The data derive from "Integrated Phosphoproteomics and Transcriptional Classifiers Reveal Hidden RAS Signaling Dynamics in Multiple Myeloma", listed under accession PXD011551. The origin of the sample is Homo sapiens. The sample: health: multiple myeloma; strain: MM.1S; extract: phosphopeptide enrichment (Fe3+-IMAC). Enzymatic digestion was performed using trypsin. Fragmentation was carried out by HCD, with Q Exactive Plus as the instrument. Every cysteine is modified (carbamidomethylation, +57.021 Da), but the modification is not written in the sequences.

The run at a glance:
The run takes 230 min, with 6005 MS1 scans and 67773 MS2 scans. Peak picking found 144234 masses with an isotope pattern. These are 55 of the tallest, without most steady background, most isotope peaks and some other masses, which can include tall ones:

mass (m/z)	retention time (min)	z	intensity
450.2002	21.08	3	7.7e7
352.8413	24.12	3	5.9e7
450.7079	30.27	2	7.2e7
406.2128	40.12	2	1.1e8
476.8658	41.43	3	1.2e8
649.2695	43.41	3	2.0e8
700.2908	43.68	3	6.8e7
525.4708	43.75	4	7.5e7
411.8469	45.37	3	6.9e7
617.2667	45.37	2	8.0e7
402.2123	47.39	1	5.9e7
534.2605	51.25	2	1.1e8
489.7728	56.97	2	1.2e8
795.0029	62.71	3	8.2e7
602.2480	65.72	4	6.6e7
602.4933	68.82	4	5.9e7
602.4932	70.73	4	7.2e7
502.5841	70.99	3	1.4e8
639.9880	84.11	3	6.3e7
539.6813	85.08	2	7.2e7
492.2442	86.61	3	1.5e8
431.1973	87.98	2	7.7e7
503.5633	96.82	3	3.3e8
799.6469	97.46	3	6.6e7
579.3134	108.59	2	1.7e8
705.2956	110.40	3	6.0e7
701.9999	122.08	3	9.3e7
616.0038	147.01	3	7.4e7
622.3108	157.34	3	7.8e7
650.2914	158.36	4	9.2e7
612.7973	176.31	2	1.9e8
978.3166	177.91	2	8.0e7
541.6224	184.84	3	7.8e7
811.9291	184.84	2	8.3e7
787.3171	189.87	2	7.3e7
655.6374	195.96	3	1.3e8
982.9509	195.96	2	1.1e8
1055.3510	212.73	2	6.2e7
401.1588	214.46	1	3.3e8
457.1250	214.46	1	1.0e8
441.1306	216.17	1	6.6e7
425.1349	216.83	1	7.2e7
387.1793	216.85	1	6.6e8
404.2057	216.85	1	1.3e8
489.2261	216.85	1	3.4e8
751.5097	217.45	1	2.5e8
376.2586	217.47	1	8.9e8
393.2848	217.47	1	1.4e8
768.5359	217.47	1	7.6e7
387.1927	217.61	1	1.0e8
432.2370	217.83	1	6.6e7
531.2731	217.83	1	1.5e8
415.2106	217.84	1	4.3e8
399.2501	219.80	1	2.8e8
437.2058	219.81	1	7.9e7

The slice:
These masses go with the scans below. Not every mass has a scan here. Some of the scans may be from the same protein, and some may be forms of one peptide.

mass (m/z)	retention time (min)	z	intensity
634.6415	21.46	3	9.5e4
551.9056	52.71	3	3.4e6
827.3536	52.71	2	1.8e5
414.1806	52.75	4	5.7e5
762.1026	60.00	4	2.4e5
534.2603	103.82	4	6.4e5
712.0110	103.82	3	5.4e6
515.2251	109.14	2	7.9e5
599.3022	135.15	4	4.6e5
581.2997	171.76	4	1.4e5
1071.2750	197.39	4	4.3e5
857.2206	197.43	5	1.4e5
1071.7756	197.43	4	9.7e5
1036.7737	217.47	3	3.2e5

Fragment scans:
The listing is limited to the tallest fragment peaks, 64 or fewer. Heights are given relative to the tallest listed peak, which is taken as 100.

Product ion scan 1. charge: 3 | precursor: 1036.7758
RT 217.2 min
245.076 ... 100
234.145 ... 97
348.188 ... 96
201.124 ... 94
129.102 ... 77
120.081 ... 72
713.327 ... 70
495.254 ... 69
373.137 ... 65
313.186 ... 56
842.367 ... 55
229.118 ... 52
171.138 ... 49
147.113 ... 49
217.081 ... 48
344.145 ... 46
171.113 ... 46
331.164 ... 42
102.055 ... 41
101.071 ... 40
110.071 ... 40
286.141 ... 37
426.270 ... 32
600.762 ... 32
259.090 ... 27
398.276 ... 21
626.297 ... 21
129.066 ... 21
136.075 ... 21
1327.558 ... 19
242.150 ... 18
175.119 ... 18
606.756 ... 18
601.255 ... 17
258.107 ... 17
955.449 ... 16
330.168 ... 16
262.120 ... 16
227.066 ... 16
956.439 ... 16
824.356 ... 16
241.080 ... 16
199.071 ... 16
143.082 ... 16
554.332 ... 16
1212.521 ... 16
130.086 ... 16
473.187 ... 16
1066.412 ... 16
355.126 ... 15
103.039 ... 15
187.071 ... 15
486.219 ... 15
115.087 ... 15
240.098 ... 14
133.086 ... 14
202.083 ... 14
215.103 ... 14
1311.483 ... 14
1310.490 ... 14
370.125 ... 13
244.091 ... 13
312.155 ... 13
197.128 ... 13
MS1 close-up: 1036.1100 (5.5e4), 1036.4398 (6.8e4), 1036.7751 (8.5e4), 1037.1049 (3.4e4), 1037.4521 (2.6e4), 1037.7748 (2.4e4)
Candidate: unassigned

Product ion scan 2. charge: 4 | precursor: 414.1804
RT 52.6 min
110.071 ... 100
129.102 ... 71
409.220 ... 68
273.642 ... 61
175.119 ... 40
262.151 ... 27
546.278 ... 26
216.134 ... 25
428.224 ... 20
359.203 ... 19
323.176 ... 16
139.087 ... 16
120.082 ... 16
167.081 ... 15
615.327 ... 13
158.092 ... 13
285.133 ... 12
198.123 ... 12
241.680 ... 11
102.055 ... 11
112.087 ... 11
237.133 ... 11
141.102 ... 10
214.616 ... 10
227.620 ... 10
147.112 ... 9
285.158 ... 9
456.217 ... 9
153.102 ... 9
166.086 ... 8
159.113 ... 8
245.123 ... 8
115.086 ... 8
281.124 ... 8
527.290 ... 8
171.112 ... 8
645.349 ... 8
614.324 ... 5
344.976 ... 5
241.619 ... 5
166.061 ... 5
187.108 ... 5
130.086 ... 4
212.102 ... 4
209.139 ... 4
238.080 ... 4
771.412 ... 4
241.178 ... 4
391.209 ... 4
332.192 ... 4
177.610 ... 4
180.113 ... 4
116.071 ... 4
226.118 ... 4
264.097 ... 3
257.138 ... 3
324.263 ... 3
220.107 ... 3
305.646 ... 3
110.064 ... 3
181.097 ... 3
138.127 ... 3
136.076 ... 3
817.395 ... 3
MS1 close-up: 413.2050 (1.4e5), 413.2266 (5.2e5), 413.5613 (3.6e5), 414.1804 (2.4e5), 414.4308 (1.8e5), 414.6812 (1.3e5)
Candidate: SKS[Phospho]PNNEGDVHFSR - 90%; alternatively S[Phospho]KSPNNEGDVHFSR - 10%
Fragment assignments (first sequence):
* 175.119 = y1
* 262.151 = y2
* 409.220 = y3
* 546.278 = y4
* 273.642 = y4^2
* 645.349 = y5
* 323.176 = y5^2
* 817.395 = y7
* 216.134 = b2
* 158.092 = y1-17
* 245.123 = y2-17
* 391.209 = y3-18
* 198.123 = b2-18
* 285.158 = b3-98
* 209.139 = int(VH-28)
* 212.102 = int(PN)
* 237.133 = int(VH)
* 257.138 = int(HF-28)
* 285.133 = int(HF)
* 102.055 = immonium E
* 110.071 = immonium H
* 112.087 = immonium R-17
* 120.082 = immonium F

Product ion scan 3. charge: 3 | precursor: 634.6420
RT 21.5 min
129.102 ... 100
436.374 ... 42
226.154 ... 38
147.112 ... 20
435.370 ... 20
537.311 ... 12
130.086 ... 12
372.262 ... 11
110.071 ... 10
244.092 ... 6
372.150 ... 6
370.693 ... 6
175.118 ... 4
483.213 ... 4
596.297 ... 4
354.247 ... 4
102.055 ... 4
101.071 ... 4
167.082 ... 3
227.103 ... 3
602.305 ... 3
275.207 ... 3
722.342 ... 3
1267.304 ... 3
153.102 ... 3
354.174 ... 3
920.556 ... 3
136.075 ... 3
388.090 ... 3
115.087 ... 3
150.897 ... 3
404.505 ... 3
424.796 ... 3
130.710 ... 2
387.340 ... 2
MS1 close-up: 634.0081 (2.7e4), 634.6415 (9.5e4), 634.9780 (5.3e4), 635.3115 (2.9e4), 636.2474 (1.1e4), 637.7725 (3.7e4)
Candidate: unknown

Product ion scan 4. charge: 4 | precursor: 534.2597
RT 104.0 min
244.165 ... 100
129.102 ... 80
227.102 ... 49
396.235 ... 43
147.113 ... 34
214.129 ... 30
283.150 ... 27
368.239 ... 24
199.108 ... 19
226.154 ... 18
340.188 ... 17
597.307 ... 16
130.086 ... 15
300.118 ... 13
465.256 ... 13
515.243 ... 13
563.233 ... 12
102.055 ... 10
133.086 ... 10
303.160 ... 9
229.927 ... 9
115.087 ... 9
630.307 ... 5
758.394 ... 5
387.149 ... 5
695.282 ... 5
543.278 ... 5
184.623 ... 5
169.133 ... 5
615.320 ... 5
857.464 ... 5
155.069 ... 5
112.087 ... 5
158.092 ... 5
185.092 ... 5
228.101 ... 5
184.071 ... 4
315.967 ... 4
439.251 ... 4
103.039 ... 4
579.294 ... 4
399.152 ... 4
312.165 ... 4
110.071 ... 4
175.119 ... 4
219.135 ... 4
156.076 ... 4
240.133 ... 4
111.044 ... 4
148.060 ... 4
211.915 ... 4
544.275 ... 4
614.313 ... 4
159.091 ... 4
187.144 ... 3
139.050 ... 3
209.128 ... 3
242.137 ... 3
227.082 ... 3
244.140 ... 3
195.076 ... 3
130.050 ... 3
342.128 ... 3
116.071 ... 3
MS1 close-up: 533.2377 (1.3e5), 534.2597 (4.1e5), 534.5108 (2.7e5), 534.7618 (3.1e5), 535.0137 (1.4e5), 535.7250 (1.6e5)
Candidate: RGS[Phospho]LSNAGDPEIVKSPSDPK - 98%
Fragment assignments:
* 147.113 = y1
* 244.165 = y2
* 543.278 = y5
* 630.307 = y6
* 758.394 = y7
* 857.464 = y8
* 214.129 = b2
* 695.282 = b6
* 129.102 = y1-18
* 130.086 = y1-17
* 226.154 = y2-18
* 283.150 = b3-98
* 396.235 = b4-98
* 563.233 = b5-18
* 242.137 = b5-98^2
* 597.307 = b6-98
* 185.092 = int(SP)
* 199.108 = int(PE-28)
* 227.102 = int(PE)
* 300.118 = int(PSD)
* 340.188 = int(PEI)
* 342.128 = int(DPE)
* 387.149 = int(SPSD)
* 399.152 = int(GDPE)
* 439.251 = int(PEIV)
* 102.055 = immonium E
* 112.087 = immonium R-17

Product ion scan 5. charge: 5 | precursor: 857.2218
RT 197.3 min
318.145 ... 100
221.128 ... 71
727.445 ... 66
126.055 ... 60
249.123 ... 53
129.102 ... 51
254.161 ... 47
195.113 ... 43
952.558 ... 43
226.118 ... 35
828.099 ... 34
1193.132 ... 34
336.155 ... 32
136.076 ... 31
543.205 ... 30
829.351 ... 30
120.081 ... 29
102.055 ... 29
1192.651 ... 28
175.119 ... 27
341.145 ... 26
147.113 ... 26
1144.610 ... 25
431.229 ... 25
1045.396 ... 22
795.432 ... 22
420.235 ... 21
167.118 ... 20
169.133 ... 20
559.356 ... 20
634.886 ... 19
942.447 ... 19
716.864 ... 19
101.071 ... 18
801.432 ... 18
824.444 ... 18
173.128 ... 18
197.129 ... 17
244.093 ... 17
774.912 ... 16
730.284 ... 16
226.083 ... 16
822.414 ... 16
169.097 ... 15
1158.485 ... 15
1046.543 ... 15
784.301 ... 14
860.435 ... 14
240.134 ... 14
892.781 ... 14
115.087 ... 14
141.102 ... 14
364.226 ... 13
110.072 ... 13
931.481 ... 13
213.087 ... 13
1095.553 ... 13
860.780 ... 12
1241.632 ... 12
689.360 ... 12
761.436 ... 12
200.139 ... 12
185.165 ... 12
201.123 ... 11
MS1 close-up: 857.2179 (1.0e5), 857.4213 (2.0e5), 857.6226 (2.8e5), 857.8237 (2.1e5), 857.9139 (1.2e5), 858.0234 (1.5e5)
Candidate: TFSIPQDSDSATENIPPPPVSNLEVNQERS[Phospho]PQPAAVLTR - 90%
Fragment assignments:
* 175.119 = y1
* 559.356 = y5
* 727.445 = y7
* 364.226 = y7^2
* 952.558 = y9
* 1241.632 = y22^2
* 860.435 = y23^3
* 892.781 = y24^3
* 249.123 = b2
* 336.155 = b3
* 774.912 = y14-98^2
* 824.444 = y15-98^2
* 318.145 = b3-18
* 431.229 = b4-18
* 221.128 = a2
* 240.134 = int(PAA)
* 341.145 = int(PQD)
* 543.205 = int(PQDSD)
* 101.071 = immonium Q
* 102.055 = immonium E
* 120.081 = immonium F

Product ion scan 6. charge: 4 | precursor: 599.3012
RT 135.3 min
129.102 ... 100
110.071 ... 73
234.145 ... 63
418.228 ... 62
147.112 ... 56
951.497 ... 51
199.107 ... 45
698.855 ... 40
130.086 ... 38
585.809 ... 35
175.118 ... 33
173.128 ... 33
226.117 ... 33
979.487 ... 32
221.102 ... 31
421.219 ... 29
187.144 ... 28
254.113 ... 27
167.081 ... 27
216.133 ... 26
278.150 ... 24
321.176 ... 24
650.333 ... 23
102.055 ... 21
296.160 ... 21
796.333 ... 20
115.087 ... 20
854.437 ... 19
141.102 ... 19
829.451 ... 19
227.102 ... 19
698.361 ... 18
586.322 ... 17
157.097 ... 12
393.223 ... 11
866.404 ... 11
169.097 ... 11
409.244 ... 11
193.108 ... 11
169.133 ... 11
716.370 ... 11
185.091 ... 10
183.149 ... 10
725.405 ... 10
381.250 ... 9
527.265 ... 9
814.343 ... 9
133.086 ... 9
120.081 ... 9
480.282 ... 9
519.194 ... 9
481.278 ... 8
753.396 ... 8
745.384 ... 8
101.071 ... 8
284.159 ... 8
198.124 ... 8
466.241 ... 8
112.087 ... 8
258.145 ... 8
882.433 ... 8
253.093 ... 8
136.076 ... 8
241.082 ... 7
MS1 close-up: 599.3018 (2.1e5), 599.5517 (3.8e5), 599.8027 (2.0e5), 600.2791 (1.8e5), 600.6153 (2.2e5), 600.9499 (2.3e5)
Candidate: SLT[Phospho]HPPTIAPEGSRPQGGLPSSK - 50%; alternatively S[Phospho]LTHPPTIAPEGSRPQGGLPSSK - 50%
Fragment assignments (first sequence):
* 147.112 = y1
* 234.145 = y2
* 321.176 = y3
* 418.228 = y4
* 585.809 = y12^2
* 650.333 = y13^2
* 698.855 = y14^2
* 466.241 = y14^3
* 519.194 = b4
* 814.343 = b7
* 129.102 = y1-18
* 130.086 = y1-17
* 216.133 = y2-18
* 284.159 = b3-98
* 421.219 = b4-98
* 716.370 = b7-98
* 796.333 = b7-18
* 829.451 = b8-98
* 866.404 = b16-18^2
* 173.128 = a2
* 141.102 = int(AP-28)
* 157.097 = int(PS-28)
* 167.081 = int(PS-18)
* 169.097 = int(AP)
* 185.091 = int(PS)
* 198.124 = int(PQ-28)
* 199.107 = int(PT)
* 226.117 = int(PQ)
* 227.102 = int(PE)
* 278.150 = int(PPT-18)
* 296.160 = int(PPT)
* 409.244 = int(PPTI)
* 480.282 = int(PPTIA)
* 101.071 = immonium Q
* 102.055 = immonium E
* 110.071 = immonium H
* 112.087 = immonium R-17

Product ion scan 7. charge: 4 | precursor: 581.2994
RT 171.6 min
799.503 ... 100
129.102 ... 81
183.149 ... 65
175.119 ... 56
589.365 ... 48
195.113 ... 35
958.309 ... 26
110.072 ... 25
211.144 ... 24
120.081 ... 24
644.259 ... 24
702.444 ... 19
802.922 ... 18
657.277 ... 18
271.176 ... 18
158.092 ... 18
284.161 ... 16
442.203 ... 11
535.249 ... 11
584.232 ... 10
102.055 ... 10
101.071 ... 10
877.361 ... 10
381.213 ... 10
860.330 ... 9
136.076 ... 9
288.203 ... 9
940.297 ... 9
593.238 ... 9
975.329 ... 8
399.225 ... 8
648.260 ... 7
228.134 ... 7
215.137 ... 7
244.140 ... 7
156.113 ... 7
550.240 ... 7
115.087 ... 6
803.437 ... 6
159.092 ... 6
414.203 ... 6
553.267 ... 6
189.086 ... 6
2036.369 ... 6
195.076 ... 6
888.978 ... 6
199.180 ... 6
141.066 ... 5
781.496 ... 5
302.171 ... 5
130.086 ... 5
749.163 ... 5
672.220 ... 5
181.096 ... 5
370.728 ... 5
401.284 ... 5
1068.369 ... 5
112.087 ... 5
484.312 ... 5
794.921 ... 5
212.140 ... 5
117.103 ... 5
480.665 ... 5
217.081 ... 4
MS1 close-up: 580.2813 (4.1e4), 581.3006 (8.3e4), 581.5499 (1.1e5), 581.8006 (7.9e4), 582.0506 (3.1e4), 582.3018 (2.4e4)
Candidate: SRS[Phospho]ESDSEKVQPLPISTIIR - 55%; alternatively SRSES[Phospho]DSEKVQPLPISTIIR - 30%; alternatively S[Phospho]RSESDSEKVQPLPISTIIR - 10%
Fragment assignments (first sequence):
* 175.119 = y1
* 288.203 = y2
* 401.284 = y3
* 589.365 = y5
* 702.444 = y6
* 799.503 = y7
* 244.140 = b2
* 958.309 = b8
* 593.238 = b10^2
* 657.277 = b11^2
* 158.092 = y1-17
* 271.176 = y2-17
* 781.496 = y7-18
* 442.203 = b4-98
* 644.259 = b6-98
* 860.330 = b8-98
* 940.297 = b8-18
* 584.232 = b10-18^2
* 648.260 = b11-18^2
* 183.149 = int(PL-28)
* 189.086 = int(ST)
* 211.144 = int(PL)
* 215.137 = int(TI)
* 217.081 = int(ES)
* 228.134 = int(VQ)
* 284.161 = int(IST-18)
* 302.171 = int(IST)
* 399.225 = int(PIST)
* 101.071 = immonium Q
* 102.055 = immonium E
* 112.087 = immonium R-17

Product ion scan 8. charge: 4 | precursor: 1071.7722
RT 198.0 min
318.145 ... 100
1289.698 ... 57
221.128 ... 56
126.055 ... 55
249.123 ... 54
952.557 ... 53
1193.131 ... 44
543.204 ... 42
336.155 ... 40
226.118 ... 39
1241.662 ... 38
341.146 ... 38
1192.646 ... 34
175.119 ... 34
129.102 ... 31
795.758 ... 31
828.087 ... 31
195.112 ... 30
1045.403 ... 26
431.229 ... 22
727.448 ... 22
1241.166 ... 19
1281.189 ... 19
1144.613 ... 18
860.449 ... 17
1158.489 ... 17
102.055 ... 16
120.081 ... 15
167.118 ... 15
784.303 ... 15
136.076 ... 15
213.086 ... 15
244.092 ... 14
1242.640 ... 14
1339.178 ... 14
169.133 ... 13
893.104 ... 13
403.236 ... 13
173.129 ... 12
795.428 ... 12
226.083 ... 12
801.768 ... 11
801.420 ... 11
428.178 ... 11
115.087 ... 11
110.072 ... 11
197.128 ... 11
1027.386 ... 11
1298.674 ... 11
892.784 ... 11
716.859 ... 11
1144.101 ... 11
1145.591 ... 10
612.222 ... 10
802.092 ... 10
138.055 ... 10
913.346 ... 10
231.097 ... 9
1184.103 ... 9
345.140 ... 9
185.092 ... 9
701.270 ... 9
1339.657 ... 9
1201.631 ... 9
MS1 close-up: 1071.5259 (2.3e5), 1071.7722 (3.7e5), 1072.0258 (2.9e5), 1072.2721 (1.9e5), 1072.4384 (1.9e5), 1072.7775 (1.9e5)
Candidate: TFSIPQDSDSATENIPPPPVS[Phospho]NLEVNQERSPQPAAVLTR as its M+2 isotope - 40%; alternatively TFSIPQDSDSATENIPPPPVSNLEVNQERS[Phospho]PQPAAVLTR as its M+2 isotope - 20%
Fragment assignments (first sequence):
* 175.119 = y1
* 727.448 = y7
* 952.557 = y9
* 828.087 = y22^3
* 892.784 = y24^3
* 249.123 = b2
* 336.155 = b3
* 1144.101 = y21-98^2
* 1184.103 = y21-18^2
* 1192.646 = y22-98^2
* 1241.166 = y23-98^2
* 1289.698 = y24-98^2
* 318.145 = b3-18
* 431.229 = b4-18
* 221.128 = a2
* 167.118 = int(PP-28)
* 169.133 = int(PV-28)
* 185.092 = int(SP)
* 195.112 = int(PP)
* 197.128 = int(PV)
* 213.086 = int(TE-18)
* 226.118 = int(PQ)
* 231.097 = int(TE)
* 244.092 = int(QD)
* 341.146 = int(PQD)
* 345.140 = int(TEN)
* 428.178 = int(PQDS)
* 543.204 = int(PQDSD)
* 102.055 = immonium E
* 120.081 = immonium F
* 1241.662 = y23-98^2 13C

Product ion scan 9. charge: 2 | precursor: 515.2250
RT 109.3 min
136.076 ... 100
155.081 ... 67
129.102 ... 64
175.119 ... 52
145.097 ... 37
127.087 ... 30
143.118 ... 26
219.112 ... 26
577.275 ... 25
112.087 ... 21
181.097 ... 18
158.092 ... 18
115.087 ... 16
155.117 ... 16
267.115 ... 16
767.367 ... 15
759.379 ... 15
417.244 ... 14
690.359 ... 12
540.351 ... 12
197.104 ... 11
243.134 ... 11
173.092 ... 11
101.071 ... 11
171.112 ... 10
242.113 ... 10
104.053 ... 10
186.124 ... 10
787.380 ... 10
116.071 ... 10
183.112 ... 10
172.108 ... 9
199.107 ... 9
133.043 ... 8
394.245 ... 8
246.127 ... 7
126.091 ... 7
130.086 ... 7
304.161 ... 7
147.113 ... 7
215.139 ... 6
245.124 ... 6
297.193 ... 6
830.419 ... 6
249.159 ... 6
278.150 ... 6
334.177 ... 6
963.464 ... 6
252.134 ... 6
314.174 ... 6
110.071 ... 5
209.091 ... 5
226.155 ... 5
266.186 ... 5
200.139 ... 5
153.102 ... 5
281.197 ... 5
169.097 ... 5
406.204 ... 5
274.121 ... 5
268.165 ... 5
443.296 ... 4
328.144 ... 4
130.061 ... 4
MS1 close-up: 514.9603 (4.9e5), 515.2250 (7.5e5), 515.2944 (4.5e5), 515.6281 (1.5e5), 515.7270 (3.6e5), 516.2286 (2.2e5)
Candidate: TAS[Phospho]LCLER - 98%
Fragment assignments:
* 175.119 = y1
* 304.161 = y2
* 417.244 = y3
* 577.275 = y4
* 690.359 = y5
* 173.092 = b2
* 158.092 = y1-17
* 759.379 = y6-98
* 830.419 = y7-98
* 155.081 = b2-18
* 242.113 = b3-98
* 145.097 = a2
* 112.087 = immonium R-17
* 133.043 = immonium C(cam)

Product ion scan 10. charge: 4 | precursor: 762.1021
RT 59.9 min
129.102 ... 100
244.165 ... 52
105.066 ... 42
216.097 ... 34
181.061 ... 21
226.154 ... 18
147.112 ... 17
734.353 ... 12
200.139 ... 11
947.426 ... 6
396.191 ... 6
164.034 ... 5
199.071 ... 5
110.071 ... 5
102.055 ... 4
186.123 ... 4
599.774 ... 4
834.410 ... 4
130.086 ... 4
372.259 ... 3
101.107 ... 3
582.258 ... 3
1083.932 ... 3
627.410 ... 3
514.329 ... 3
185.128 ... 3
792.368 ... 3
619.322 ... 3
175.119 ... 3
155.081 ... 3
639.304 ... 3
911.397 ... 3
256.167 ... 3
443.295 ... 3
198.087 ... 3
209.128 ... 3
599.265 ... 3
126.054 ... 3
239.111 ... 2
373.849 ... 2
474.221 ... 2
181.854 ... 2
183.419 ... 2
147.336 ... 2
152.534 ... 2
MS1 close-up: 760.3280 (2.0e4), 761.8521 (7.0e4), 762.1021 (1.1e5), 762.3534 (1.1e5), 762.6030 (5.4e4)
Candidate: SQPVREHDGSS[Phospho]PGNTGKENCEALAAKPK as its M+1 isotope - 55%; alternatively SQPVREHDGS[Phospho]SPGNTGKENCEALAAKPK as its M+1 isotope - 15%; alternatively SQPVREHDGSSPGNT[Phospho]GKENCEALAAKPK as its M+1 isotope - 15%
Fragment assignments (first sequence):
* 147.112 = y1
* 244.165 = y2
* 372.259 = y3
* 443.295 = y4
* 514.329 = y5
* 627.410 = y6
* 911.397 = y25^3
* 216.097 = b2
* 834.410 = b7
* 129.102 = y1-18
* 130.086 = y1-17
* 226.154 = y2-18
* 198.087 = b2-18
* 199.071 = b2-17
* 734.353 = int(PVREHD)
* 101.107 = immonium K
* 102.055 = immonium E
* 110.071 = immonium H

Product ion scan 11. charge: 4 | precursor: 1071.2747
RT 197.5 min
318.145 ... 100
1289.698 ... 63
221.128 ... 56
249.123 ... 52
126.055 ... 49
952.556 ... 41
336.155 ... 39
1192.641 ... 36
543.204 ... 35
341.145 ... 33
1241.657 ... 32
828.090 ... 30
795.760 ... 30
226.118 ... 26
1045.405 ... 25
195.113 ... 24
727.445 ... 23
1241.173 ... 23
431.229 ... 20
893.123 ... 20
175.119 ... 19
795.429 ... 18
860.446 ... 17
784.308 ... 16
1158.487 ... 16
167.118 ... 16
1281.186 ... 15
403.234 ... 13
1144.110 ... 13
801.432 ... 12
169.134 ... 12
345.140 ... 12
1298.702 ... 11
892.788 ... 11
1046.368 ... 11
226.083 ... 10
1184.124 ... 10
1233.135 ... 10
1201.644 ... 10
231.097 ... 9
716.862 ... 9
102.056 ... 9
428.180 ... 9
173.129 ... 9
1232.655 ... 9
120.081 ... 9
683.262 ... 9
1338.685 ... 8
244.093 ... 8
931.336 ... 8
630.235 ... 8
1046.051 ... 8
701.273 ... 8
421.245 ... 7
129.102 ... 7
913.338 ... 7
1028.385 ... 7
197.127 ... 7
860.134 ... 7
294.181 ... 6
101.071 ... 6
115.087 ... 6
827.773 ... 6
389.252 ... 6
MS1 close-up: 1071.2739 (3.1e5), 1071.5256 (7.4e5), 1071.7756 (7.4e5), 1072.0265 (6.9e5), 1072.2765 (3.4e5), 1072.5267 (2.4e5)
Candidate: TFSIPQDSDSATENIPPPPVS[Phospho]NLEVNQERSPQPAAVLTR - 50%; alternatively TFSIPQDSDSATENIPPPPVSNLEVNQERS[Phospho]PQPAAVLTR - 40%
Fragment assignments (first sequence):
* 175.119 = y1
* 389.252 = y3
* 727.445 = y7
* 952.556 = y9
* 828.090 = y22^3
* 1338.685 = y24^2
* 892.788 = y24^3
* 249.123 = b2
* 336.155 = b3
* 1046.051 = y19-98^2
* 1144.110 = y21-98^2
* 1192.641 = y22-98^2
* 1241.173 = y23-98^2
* 1289.698 = y24-98^2
* 318.145 = b3-18
* 431.229 = b4-18
* 221.128 = a2
* 167.118 = int(PP-28)
* 169.134 = int(PV-28)
* 195.113 = int(PP)
* 197.127 = int(PV)
* 226.118 = int(PQ)
* 231.097 = int(TE)
* 244.093 = int(QD)
* 294.181 = int(PPV)
* 341.145 = int(PQD)
* 345.140 = int(TEN)
* 428.180 = int(PQDS)
* 543.204 = int(PQDSD)
* 630.235 = int(PQDSDS)
* 101.071 = immonium Q
* 102.056 = immonium E
* 120.081 = immonium F
* 893.123 = y24^3 13C

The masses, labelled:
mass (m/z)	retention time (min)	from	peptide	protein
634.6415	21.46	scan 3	unassigned	-
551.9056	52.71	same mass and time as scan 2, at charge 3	SKS[Phospho]PNNEGDVHFSR (site uncertain)	ZBTB38
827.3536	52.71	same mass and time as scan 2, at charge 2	SKS[Phospho]PNNEGDVHFSR (site uncertain)	ZBTB38
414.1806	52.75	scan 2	SKS[Phospho]PNNEGDVHFSR (site uncertain)	ZBTB38
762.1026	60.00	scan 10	SQPVREHDGSS[Phospho]PGNTGKENCEALAAKPK as its M+1 isotope (site uncertain)	ZBTB38
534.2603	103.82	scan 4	RGS[Phospho]LSNAGDPEIVKSPSDPK	NRDC
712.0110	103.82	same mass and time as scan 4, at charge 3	RGS[Phospho]LSNAGDPEIVKSPSDPK	NRDC
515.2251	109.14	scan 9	TAS[Phospho]LCLER	ZBTB38
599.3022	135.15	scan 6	SLT[Phospho]HPPTIAPEGSRPQGGLPSSK (site uncertain)	SETX
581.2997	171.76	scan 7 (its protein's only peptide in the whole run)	SRS[Phospho]ESDSEKVQPLPISTIIR (site uncertain)	MSL2 (rests on one peptide)
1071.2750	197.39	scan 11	TFSIPQDSDSATENIPPPPVS[Phospho]NLEVNQERSPQPAAVLTR (site uncertain)	ZBTB38
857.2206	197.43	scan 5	TFSIPQDSDSATENIPPPPVSNLEVNQERS[Phospho]PQPAAVLTR	ZBTB38
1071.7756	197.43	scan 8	TFSIPQDSDSATENIPPPPVS[Phospho]NLEVNQERSPQPAAVLTR as its M+2 isotope (only a guess)	ZBTB38, if the peptide is right
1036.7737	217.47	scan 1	unassigned	-

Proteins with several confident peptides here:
- Scans 2, 5, 9, 10 and 11: 4 peptides of Zinc finger and BTB domain-containing protein 38 (ZBTB38, Q8NAP3). These scans cover residues 198-205, 234-261 and 268-320 of its 1195 residues. Scan 8 may belong here too.